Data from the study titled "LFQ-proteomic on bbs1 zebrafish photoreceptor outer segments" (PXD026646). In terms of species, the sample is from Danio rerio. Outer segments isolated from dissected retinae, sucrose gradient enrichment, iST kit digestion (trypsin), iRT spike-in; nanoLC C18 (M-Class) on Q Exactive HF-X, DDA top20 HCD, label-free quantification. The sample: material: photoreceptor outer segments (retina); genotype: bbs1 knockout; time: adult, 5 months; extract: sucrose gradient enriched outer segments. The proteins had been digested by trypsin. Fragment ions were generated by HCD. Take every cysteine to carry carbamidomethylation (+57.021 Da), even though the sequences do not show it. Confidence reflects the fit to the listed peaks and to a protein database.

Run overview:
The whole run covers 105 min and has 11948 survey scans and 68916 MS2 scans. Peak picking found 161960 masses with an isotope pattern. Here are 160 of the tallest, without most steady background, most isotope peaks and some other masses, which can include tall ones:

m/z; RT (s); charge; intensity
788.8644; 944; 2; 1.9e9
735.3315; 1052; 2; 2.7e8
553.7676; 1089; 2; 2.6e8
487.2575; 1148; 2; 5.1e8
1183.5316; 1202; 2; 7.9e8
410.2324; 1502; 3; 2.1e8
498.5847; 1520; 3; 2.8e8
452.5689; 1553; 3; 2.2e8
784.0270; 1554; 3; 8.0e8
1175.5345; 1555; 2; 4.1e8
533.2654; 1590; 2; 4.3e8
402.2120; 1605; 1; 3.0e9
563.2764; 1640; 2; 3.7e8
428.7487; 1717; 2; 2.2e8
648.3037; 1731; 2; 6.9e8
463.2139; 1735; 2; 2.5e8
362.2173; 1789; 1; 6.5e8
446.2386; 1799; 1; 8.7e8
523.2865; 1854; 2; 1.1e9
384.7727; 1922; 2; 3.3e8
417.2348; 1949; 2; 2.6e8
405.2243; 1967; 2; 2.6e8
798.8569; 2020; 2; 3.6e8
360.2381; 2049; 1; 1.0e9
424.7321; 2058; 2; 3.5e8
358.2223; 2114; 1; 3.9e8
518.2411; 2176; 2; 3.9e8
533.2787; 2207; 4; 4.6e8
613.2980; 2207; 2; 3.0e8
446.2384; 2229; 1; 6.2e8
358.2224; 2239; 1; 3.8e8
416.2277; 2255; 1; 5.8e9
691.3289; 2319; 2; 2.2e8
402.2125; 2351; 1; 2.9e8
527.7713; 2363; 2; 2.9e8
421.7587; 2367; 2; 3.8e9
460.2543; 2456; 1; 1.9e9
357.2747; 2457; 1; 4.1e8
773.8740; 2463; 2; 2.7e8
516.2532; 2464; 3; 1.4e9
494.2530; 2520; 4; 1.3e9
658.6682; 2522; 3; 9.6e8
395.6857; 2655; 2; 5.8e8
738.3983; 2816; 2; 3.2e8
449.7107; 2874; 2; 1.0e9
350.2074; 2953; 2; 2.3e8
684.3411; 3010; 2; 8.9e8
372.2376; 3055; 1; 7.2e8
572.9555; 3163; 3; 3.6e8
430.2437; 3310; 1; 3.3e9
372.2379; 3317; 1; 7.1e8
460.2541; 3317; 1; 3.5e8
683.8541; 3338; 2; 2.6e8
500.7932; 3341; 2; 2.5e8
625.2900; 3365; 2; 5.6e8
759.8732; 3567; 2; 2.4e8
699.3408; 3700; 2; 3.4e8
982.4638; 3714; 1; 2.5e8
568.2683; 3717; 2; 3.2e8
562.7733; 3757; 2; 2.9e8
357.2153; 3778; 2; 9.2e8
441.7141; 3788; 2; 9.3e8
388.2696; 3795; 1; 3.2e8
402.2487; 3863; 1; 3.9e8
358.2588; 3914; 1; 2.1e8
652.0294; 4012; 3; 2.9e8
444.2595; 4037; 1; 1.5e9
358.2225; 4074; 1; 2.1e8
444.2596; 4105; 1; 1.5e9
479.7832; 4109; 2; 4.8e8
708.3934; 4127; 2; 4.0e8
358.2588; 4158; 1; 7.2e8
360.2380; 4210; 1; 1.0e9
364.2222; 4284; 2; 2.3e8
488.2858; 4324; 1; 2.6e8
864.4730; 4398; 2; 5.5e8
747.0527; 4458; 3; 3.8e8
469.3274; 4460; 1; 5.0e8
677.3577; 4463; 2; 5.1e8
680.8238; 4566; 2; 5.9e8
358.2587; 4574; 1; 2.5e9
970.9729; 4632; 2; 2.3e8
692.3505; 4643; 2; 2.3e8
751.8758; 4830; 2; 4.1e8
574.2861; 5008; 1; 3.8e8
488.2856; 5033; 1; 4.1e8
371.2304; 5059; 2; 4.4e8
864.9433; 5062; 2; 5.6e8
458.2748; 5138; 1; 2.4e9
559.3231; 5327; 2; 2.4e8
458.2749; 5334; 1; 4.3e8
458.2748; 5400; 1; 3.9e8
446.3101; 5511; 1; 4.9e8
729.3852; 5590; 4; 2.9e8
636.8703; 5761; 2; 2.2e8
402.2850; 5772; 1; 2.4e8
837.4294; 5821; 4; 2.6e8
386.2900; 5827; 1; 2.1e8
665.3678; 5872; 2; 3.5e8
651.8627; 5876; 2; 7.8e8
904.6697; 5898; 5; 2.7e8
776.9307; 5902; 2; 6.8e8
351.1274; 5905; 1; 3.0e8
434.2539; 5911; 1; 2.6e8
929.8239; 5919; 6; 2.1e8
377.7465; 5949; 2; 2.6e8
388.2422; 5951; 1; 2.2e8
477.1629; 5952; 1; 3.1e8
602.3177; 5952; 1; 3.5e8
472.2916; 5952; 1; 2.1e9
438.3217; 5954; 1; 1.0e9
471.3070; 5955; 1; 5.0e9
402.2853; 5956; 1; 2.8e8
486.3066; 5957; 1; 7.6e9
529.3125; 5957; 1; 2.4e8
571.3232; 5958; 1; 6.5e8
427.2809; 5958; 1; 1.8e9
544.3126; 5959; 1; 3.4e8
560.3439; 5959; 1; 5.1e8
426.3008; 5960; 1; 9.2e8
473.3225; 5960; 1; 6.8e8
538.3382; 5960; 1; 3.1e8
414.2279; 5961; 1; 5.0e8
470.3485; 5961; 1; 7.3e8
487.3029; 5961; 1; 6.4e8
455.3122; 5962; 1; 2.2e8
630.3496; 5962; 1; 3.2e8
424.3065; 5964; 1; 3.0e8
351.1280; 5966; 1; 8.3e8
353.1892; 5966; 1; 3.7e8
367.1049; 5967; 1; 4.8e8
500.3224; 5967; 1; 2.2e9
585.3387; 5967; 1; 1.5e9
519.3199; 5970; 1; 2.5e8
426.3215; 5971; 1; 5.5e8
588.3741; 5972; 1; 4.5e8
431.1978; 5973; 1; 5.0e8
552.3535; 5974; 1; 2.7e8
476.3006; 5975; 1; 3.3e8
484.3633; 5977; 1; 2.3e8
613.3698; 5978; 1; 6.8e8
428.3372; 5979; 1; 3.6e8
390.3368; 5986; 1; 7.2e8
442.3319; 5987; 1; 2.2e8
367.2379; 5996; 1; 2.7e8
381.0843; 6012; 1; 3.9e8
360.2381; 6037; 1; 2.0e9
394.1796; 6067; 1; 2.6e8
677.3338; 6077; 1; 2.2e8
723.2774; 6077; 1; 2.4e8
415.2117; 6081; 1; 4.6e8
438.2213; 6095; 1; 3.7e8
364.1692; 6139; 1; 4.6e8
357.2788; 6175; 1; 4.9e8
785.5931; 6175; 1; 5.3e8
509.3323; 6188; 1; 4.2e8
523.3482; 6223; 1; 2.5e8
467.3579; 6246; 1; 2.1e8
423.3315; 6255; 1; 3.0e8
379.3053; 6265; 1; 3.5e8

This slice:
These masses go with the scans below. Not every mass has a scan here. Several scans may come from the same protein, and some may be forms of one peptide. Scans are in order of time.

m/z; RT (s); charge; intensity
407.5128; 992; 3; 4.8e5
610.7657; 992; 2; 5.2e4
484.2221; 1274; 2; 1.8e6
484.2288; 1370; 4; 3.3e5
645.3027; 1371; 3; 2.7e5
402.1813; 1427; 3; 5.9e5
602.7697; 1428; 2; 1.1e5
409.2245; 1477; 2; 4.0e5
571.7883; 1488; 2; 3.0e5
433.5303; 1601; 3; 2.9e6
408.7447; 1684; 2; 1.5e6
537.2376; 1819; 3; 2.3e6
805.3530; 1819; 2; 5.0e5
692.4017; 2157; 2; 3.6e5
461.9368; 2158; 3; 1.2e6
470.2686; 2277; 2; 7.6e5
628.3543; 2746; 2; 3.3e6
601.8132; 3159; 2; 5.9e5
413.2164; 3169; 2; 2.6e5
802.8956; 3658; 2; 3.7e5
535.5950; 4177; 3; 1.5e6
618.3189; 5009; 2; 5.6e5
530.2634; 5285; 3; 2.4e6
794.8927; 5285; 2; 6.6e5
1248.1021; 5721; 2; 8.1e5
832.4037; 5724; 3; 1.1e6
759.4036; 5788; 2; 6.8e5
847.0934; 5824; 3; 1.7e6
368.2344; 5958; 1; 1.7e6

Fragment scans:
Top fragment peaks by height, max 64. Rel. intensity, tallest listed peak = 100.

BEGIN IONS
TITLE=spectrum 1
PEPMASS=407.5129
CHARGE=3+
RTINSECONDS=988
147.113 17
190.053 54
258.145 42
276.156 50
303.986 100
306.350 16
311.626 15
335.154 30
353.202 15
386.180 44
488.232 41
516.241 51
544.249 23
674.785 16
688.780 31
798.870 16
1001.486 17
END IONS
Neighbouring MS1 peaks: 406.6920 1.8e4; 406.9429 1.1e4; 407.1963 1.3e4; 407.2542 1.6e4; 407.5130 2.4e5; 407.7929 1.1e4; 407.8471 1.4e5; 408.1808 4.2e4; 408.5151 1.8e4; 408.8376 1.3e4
Shortlist: {"(+42.01)-M(+15.99)DYHKPDEK": "near certain, 98%"}
Fragment ions: {"y1": 147.113, "b1": 190.053, "y2-H2O": 258.145, "y2": 276.156, "p-CH4SO 3+": 386.180, "y4": 488.232, "y8 2+": 516.241, "DYHK internal": 544.249}

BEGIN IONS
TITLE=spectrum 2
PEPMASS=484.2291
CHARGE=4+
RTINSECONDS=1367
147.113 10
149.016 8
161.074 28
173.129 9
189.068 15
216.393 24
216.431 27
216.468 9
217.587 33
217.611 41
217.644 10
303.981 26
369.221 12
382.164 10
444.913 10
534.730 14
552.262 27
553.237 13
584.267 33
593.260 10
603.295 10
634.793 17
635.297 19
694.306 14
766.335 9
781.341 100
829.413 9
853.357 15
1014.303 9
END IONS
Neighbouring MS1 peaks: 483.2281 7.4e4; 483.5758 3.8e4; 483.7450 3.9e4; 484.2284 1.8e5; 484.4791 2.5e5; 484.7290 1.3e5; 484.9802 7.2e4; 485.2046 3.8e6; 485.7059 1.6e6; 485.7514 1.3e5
Shortlist: {"VSHDNLTVERDEASSM(+15.99)K": "very likely, 90%"}
Fragment ions: {"y1": 147.113, "y9 2+": 534.730, "b5": 553.237, "y10 2+": 584.267, "y11 2+": 634.793, "y11 2+ isotope": 635.297}

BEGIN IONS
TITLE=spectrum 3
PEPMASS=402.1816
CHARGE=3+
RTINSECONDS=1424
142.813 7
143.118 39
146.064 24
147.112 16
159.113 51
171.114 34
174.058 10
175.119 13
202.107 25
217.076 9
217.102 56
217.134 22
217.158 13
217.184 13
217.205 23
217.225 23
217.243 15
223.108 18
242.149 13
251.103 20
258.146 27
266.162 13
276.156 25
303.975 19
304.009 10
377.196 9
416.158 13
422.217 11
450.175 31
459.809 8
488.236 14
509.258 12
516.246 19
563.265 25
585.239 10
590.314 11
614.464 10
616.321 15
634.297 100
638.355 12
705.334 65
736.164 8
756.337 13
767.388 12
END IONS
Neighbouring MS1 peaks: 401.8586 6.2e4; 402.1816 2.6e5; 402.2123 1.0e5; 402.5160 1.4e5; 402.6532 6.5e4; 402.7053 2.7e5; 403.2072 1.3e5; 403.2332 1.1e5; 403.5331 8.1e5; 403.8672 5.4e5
Against scan 1, this peptide measures about 15.99 Da lighter. Shared peaks include that scan's y1, y2, y4 and y8 2+. Moved by the same mass: that scan's b1 to 174.058.
Shortlist: {"(+42.01)-MDYHKPDEK": "near certain, 99%"}
Fragment ions: {"a1": 146.064, "y1": 147.112, "b1": 174.058, "y2-H2O": 258.146, "y2": 276.156, "y6 2+": 377.196, "y4": 488.236, "y8 2+": 516.246, "y5": 616.321}

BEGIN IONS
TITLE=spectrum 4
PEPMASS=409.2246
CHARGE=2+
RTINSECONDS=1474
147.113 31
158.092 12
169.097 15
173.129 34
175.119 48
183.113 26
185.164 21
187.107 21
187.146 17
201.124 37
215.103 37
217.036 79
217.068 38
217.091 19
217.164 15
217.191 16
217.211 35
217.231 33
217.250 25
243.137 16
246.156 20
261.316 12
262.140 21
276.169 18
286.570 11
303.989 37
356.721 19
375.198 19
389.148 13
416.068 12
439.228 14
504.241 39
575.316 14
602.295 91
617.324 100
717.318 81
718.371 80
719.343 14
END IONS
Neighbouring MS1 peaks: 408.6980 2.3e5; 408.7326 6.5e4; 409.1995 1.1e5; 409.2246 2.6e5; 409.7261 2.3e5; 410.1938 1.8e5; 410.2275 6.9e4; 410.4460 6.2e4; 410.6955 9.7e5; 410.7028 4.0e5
Shortlist: {"VTIEEAR": "near certain, 99%"}
Fragment ions: {"y1-NH3": 158.092, "a2": 173.129, "y1": 175.119, "b2-H2O": 183.113, "b2": 201.124, "y2": 246.156, "y3": 375.198, "y4": 504.241, "y5": 617.324, "y6": 718.371}

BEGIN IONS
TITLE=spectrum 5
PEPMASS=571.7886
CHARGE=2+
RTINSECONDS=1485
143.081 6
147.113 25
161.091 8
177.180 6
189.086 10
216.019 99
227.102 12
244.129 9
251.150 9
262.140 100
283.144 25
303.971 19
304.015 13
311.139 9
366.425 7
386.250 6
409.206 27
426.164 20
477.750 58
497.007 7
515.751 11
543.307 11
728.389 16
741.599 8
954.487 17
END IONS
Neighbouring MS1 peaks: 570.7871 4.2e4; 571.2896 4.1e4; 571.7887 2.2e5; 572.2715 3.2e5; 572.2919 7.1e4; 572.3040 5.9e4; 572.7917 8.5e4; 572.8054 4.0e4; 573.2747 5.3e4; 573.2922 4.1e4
Shortlist: {"STPEANPAIDK": "near certain, 99%"}
Fragment ions: {"y1": 147.113, "a2": 161.091, "b2": 189.086, "PE internal": 227.102, "y2-H2O": 244.129, "y2": 262.140, "y9 2+": 477.750, "y5": 543.307, "y7": 728.389, "y9": 954.487}

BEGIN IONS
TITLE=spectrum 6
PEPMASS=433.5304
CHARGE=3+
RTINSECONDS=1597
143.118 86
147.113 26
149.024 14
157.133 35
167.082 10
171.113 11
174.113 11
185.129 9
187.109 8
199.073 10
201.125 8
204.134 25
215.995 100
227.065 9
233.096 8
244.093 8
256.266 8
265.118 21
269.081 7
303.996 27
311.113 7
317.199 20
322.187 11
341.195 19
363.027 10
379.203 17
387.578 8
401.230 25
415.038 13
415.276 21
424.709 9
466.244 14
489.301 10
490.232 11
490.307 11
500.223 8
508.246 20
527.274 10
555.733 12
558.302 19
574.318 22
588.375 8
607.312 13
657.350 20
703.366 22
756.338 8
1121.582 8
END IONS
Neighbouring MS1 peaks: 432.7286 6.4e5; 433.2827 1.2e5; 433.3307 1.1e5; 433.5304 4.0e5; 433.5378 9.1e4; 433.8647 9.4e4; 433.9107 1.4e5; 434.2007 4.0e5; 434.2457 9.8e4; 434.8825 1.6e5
Shortlist: {"GIEDQDNWHGK": "near certain, 99%"}
Fragment ions: {"a2": 143.118, "y1": 147.113, "b2": 171.113, "y2-NH3": 187.109, "y2": 204.134, "y3": 341.195, "y8 2+": 500.223, "y4": 527.274, "y9-H2O 2+": 555.733, "y6": 756.338}

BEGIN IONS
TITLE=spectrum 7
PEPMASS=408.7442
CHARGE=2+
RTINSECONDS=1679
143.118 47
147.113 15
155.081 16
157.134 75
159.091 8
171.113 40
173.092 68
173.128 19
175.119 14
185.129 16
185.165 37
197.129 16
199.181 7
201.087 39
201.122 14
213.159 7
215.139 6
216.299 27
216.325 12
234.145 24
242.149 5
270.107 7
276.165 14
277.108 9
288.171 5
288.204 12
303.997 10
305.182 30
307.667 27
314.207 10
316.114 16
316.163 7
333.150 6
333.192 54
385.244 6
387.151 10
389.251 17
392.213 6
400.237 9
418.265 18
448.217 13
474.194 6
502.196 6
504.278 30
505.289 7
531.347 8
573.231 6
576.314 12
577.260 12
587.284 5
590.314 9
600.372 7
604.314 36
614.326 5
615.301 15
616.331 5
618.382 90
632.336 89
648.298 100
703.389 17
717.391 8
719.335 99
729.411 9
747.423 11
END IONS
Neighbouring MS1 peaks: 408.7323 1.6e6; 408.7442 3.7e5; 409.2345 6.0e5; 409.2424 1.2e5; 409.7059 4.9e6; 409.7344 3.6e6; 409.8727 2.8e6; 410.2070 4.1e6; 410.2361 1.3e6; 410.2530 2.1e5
Shortlist: unknown

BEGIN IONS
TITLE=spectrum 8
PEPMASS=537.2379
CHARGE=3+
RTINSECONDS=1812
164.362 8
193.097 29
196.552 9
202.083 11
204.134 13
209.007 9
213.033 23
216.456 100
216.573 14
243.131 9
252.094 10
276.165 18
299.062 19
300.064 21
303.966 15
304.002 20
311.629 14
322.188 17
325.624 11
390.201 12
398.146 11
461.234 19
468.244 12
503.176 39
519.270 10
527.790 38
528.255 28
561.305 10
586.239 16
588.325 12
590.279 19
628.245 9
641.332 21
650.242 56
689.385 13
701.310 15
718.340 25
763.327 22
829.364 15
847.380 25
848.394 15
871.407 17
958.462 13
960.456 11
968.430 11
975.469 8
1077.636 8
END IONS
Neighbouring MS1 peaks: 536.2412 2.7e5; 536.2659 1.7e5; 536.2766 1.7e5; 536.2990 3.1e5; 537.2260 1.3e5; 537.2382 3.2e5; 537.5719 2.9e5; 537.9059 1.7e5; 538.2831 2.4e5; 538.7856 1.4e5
Shortlist: {"HM(+15.99)M(+15.99)AFIEQEANEK": "near certain, 99%"}
Fragment ions: {"b3 2+": 216.573, "b4 2+": 252.094, "b5 2+": 325.624, "y3": 390.201, "y4": 461.234, "b4": 503.176, "y5": 590.279, "b5": 650.242, "y6-NH3": 701.310, "y6": 718.340, "b6": 763.327, "y7-H2O": 829.364, "y7": 847.380, "y8": 960.456}

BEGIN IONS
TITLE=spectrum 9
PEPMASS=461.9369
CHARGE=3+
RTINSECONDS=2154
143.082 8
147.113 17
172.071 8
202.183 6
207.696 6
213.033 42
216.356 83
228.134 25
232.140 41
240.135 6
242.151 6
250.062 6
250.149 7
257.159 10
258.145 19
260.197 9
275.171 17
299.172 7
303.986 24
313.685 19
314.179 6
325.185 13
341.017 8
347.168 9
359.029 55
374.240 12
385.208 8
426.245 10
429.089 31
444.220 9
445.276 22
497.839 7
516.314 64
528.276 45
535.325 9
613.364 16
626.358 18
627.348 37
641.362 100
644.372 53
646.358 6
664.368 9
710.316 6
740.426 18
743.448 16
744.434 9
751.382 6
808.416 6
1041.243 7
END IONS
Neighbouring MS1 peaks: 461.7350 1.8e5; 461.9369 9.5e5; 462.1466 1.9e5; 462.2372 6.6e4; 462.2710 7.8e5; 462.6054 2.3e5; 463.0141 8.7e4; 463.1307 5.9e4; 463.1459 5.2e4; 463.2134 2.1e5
Shortlist: {"KQDVGIVQAAVQK": "near certain, 99%"}
Fragment ions: {"AA internal": 143.082, "y1": 147.113, "VQ internal": 228.134, "b2-NH3": 240.135, "AAV internal": 242.151, "y5-NH3 2+": 250.149, "b2": 257.159, "y2-NH3": 258.145, "y2": 275.171, "VQA internal": 299.172, "y6-NH3 2+": 314.179, "y3": 374.240, "DVGI internal": 385.208, "y4": 445.276, "y5": 516.314, "b5": 528.276, "a6": 613.364, "y6-NH3": 627.348, "b6": 641.362, "y6": 644.372, "b7": 740.426, "y7": 743.448}

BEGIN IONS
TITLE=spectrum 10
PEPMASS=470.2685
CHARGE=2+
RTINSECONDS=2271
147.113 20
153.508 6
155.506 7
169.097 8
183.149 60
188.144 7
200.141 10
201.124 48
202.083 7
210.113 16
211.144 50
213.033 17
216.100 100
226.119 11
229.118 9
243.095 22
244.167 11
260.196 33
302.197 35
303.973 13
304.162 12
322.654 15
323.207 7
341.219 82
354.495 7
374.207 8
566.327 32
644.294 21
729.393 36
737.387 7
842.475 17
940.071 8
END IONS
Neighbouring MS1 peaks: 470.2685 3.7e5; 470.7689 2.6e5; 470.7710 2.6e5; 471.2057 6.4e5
Shortlist: {"PLYPQPPK": "near certain, 99%"}
Fragment ions: {"y1": 147.113, "a2": 183.149, "b2": 211.144, "PQ internal": 226.119, "y2": 244.167, "y3-H2O": 323.207, "y3": 341.219, "b3": 374.207, "y5": 566.327, "y6": 729.393, "y7": 842.475}

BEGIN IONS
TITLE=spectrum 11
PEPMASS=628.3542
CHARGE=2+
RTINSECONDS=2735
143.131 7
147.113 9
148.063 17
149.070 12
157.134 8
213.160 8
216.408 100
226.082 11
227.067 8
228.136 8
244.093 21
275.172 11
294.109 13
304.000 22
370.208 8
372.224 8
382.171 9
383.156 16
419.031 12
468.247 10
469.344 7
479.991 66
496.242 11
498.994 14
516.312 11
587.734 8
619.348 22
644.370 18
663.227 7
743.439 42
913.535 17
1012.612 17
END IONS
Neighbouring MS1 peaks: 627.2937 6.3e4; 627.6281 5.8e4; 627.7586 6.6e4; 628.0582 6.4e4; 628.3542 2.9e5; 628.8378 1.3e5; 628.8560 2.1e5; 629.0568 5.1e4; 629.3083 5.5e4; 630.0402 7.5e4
Compared with scan 9, this peptide measures about 128.10 Da lighter. Recurring here: scan 9's y1, y2, y5, y6 and y7.
Shortlist: {"QDVGIVQAAVQK": "near certain, 99%"}
Fragment ions: {"y1": 147.113, "IV internal": 213.160, "b2-H2O": 226.082, "b2-NH3": 227.067, "VQ internal": 228.136, "b2": 244.093, "y2": 275.172, "VQAA internal": 370.208, "y7 2+": 372.224, "b4-H2O": 382.171, "b4-NH3": 383.156, "b5-NH3": 496.242, "y5": 516.312, "p-H2O 2+": 619.348, "y6": 644.370, "y7": 743.439, "y9": 913.535, "y10": 1012.612}

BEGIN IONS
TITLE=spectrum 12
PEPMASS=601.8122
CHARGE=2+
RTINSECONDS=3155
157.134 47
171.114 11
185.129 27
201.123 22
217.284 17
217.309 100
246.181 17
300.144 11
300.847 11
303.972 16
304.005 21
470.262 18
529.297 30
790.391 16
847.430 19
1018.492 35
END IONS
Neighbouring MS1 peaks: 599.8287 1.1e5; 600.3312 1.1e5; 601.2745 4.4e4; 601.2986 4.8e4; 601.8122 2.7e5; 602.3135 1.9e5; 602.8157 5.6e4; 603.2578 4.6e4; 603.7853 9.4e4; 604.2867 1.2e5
Shortlist: {"ALGNGFNPADVK": "very likely, 90%"}
Fragment ions: {"a2": 157.134, "LG internal": 171.114, "b2": 185.129, "y2": 246.181, "y5": 529.297, "y8": 847.430, "y10": 1018.492}

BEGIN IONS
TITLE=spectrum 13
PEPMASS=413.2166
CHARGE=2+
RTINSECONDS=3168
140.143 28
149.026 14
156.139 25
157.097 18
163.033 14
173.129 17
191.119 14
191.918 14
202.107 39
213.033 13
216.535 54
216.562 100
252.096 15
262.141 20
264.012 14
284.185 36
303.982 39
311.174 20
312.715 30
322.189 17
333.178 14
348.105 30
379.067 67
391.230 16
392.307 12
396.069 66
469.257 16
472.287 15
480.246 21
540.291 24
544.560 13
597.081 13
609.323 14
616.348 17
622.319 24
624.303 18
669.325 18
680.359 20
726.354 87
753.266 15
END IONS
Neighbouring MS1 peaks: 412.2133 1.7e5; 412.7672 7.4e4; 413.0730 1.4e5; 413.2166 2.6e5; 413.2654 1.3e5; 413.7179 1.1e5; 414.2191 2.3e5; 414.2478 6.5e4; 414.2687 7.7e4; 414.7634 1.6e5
Shortlist: {"VGEAFFR": "near certain, 99%"}
Fragment ions: {"b2": 157.097, "y4-NH3 2+": 262.141, "y2": 322.189, "y3": 469.257, "y4": 540.291, "y5": 669.325, "y6": 726.354}

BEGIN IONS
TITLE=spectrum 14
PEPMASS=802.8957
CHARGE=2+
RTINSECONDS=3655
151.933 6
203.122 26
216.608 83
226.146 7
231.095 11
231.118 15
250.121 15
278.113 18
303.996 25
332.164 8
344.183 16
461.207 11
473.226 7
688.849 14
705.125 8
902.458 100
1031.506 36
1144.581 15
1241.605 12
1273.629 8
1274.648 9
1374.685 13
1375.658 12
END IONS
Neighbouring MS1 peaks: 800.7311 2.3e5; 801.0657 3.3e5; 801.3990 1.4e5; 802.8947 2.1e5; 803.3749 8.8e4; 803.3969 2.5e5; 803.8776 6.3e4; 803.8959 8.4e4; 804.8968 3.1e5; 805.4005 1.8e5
Shortlist: {"MVTELEPEVSEVSR": "very likely, 90%"}
Fragment ions: {"a2": 203.122, "b2": 231.118, "b3": 332.164, "TEL internal": 344.183, "b4": 461.207, "TELE internal": 473.226, "y8": 902.458, "y9": 1031.506, "y10": 1144.581, "y11": 1273.629, "y12": 1374.685}

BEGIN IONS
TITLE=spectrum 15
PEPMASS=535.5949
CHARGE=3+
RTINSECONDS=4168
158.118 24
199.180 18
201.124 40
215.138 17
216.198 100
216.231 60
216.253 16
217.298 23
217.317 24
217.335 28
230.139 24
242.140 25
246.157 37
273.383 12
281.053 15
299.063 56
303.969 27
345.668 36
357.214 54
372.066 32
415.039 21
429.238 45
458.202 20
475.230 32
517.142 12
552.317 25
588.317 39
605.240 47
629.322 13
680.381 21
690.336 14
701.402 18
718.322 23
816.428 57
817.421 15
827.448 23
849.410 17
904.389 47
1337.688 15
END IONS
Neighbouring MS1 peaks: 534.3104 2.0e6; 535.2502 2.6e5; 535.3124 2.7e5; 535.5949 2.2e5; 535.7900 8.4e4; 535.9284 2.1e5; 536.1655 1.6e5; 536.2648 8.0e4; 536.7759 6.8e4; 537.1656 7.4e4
Shortlist: {"ARDDM(+15.99)IADLLNDAR": "near certain, 99%"}
Fragment ions: {"y2": 246.157, "b4": 458.202, "y4": 475.230, "y5": 588.317, "b5": 605.240, "y6": 701.402, "b6": 718.322, "y7": 816.428, "b8": 904.389}

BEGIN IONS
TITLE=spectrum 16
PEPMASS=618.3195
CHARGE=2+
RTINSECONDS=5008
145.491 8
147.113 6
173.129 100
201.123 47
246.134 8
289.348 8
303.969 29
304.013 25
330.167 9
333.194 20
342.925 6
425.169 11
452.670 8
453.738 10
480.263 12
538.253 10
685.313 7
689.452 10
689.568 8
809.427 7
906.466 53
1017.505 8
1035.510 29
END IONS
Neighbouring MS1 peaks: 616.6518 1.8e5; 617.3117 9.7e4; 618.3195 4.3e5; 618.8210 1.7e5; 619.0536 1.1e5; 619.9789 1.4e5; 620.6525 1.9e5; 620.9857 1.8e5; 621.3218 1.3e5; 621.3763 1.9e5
Shortlist: {"TVEPTDLFWK": "near certain, 99%"}
Fragment ions: {"y1": 147.113, "a2": 173.129, "b2": 201.123, "b3": 330.167, "y2": 333.194, "y7 2+": 453.738, "y3": 480.263, "y6": 809.427, "y7": 906.466, "y8-H2O": 1017.505, "y8": 1035.510}

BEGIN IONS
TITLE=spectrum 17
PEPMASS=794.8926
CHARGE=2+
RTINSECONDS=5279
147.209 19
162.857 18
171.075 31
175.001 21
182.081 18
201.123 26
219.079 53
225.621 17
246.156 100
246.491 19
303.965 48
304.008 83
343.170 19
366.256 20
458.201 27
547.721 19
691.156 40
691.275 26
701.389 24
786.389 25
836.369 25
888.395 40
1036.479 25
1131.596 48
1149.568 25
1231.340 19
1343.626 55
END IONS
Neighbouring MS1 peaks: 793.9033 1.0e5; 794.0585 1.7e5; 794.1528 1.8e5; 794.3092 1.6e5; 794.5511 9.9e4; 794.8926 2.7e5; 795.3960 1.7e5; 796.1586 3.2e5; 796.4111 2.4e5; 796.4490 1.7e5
Against scan 15, this peptide measures about 15.99 Da lighter. Recurring here: that scan's b4, y2 and y6. Moved by the same mass: that scan's b8 to 888.395.
Shortlist: {"ARDDMIADLLNDAR": "very likely, 90%"}
Fragment ions: {"y2": 246.156, "b3": 343.170, "b4": 458.201, "y6": 701.389, "p-NH3 2+": 786.389, "b8": 888.395, "y10": 1131.596, "b12": 1343.626}

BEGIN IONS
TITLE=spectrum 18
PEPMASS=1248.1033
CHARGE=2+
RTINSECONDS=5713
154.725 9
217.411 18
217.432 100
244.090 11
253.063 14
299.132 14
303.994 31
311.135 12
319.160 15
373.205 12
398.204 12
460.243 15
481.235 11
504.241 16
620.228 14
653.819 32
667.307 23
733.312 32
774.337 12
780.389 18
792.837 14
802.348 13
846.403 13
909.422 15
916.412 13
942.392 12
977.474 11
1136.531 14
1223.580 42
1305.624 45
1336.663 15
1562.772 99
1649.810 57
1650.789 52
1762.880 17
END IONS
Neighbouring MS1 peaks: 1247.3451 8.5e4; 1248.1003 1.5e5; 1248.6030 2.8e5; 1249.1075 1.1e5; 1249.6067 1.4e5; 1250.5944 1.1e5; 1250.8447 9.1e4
Shortlist: {"IDQDNFLSPEISGGIELYNADGK": "very likely, 90%"}
Fragment ions: {"DQ internal": 244.090, "y3": 319.160, "y5": 504.241, "y6": 667.307, "b6": 733.312, "y7": 780.389, "b7": 846.403, "y8": 909.422, "b8-NH3": 916.412, "y12": 1223.580, "y13": 1336.663, "y15": 1562.772, "y16": 1649.810, "y17": 1762.880}

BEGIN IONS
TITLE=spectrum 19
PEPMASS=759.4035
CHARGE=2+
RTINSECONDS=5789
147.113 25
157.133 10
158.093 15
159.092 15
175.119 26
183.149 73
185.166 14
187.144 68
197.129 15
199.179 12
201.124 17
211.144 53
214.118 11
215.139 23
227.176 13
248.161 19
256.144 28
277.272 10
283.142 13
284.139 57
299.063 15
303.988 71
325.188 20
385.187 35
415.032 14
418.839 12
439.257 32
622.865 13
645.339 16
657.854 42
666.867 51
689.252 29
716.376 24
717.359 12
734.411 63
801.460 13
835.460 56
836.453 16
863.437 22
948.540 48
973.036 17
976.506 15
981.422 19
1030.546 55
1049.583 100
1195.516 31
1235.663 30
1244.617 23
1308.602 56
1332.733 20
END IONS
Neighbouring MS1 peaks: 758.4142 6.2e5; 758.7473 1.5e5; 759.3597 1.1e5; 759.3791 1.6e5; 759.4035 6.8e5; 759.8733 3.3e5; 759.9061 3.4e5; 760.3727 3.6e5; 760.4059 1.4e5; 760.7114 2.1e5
Shortlist: {"NAPWTLTPEFLTK": "near certain, 99%"}
Fragment ions: {"y1": 147.113, "a2": 158.093, "imm. W": 159.092, "y2": 248.161, "b3": 283.142, "PWT internal": 385.187, "y11-H2O 2+": 657.854, "y11 2+": 666.867, "y6": 734.411, "y7": 835.460, "b8-H2O": 863.437, "y8": 948.540, "y9": 1049.583, "y10": 1235.663, "y11": 1332.733}

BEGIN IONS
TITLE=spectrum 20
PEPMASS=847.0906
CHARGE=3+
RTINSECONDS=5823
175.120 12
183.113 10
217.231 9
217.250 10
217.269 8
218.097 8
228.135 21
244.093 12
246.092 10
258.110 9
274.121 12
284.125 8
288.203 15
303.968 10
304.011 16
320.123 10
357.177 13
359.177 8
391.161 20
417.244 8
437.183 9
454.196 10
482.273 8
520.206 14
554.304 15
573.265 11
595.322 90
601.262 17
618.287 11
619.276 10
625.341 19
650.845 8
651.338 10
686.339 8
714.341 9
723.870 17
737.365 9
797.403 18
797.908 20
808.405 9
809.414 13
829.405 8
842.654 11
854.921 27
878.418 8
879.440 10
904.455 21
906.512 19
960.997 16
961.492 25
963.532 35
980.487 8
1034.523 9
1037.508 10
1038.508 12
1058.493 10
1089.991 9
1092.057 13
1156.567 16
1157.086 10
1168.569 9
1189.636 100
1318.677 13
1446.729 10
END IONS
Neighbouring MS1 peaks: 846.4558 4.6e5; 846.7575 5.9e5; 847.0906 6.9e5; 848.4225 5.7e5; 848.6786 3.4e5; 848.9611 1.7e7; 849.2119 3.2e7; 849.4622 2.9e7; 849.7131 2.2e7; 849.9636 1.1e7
Shortlist: {"LNEN(+0.98)FLVDFGAEPEGPALAHELR": "toss-up, 60%", "LNENFLVDFGAEPEGPALAHELR via the M+1 peak": "long shot, 35%"}
Deamidation and a 13C precursor both add about 1 Da.
Fragment ions, assuming the first: {"y1": 175.120, "b2": 228.135, "NE internal": 244.093, "GAE internal": 258.110, "PEG internal": 284.125, "y2": 288.203, "DFG internal": 320.123, "b3": 357.177, "DFGA internal": 391.161, "y3": 417.244, "b4-H2O": 454.196, "y9 2+": 482.273, "y4": 554.304, "y11 2+": 595.322, "b5-H2O": 601.262, "b5": 619.276, "y5": 625.341, "y12-H2O 2+": 650.845, "y12-NH3 2+": 651.338, "b6-H2O": 714.341, "y14 2+": 723.870, "y15 2+": 797.403, "y15 2+ isotope": 797.908, "y16 2+": 854.921, "y17 2+": 904.455, "y8": 906.512, "y18 2+": 960.997, "y18 2+ isotope": 961.492, "y9": 963.532, "y19 2+": 1034.523, "y20 2+": 1092.057, "y21 2+": 1156.567, "y11": 1189.636, "y12": 1318.677, "y14": 1446.729}

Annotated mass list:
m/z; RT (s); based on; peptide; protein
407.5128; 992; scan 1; (+42.01)-M(+15.99)DYHKPDEK; tktb
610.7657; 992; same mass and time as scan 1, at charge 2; (+42.01)-M(+15.99)DYHKPDEK; tktb
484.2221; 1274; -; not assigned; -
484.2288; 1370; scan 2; VSHDNLTVERDEASSM(+15.99)K; mid1
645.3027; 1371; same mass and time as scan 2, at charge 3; VSHDNLTVERDEASSM(+15.99)K; mid1
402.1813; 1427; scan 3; (+42.01)-MDYHKPDEK; tktb
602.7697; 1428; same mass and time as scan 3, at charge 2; (+42.01)-MDYHKPDEK; tktb
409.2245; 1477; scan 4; VTIEEAR; pcyt1aa
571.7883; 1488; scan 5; STPEANPAIDK; pnpla8
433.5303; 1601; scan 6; GIEDQDNWHGK; tktb
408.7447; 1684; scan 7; not assigned; -
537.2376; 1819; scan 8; HM(+15.99)M(+15.99)AFIEQEANEK; atp6v1e1b
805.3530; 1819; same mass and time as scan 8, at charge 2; HM(+15.99)M(+15.99)AFIEQEANEK; atp6v1e1b
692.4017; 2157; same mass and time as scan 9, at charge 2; KQDVGIVQAAVQK; atp6v1e1b
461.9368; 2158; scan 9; KQDVGIVQAAVQK; atp6v1e1b
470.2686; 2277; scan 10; PLYPQPPK; tktb
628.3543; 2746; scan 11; QDVGIVQAAVQK; atp6v1e1b
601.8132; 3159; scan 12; ALGNGFNPADVK; selenbp1
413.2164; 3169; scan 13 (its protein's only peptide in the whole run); VGEAFFR; nat14 (rests on one peptide)
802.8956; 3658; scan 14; MVTELEPEVSEVSR; Protein RD3-like (E7F1M8)
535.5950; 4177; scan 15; ARDDM(+15.99)IADLLNDAR; atp6v1e1b
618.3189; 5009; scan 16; TVEPTDLFWK; selenbp1
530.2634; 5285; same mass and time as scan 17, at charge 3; ARDDMIADLLNDAR; atp6v1e1b
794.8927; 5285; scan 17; ARDDMIADLLNDAR; atp6v1e1b
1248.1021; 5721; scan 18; IDQDNFLSPEISGGIELYNADGK; atp6v1e1b
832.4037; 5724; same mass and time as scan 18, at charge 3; IDQDNFLSPEISGGIELYNADGK; atp6v1e1b
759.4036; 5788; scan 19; NAPWTLTPEFLTK; pcyt1aa
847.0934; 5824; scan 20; LNEN(+0.98)FLVDFGAEPEGPALAHELR (uncertain); selenbp1
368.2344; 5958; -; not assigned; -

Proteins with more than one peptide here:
- Scans 1, 3, 6 and 10: 3 peptides of transketolase (tktb, Q6PHI8). These scans cover residues 1-9, 252-262 and 286-293 of its 625 residues.
- Scans 4 and 19: 2 peptides of choline-phosphate cytidylyltransferase (pcyt1aa, A0A8M9Q8R8). These scans cover residues 59-65 and 145-157 of its 374 residues.
- Scans 8, 9, 11, 15, 17 and 18: 5 peptides of V-type proton ATPase subunit E 1 (atp6v1e1b, Q8JHH4). These scans cover residues 14-26, 86-99, 138-150 and 167-189 of its 226 residues.
- Scans 12, 16 and 20: 3 peptides of Methanethiol oxidase (selenbp1, Q6PHD9). These scans cover residues 121-130, 209-220 and 423-445 of its 457 residues.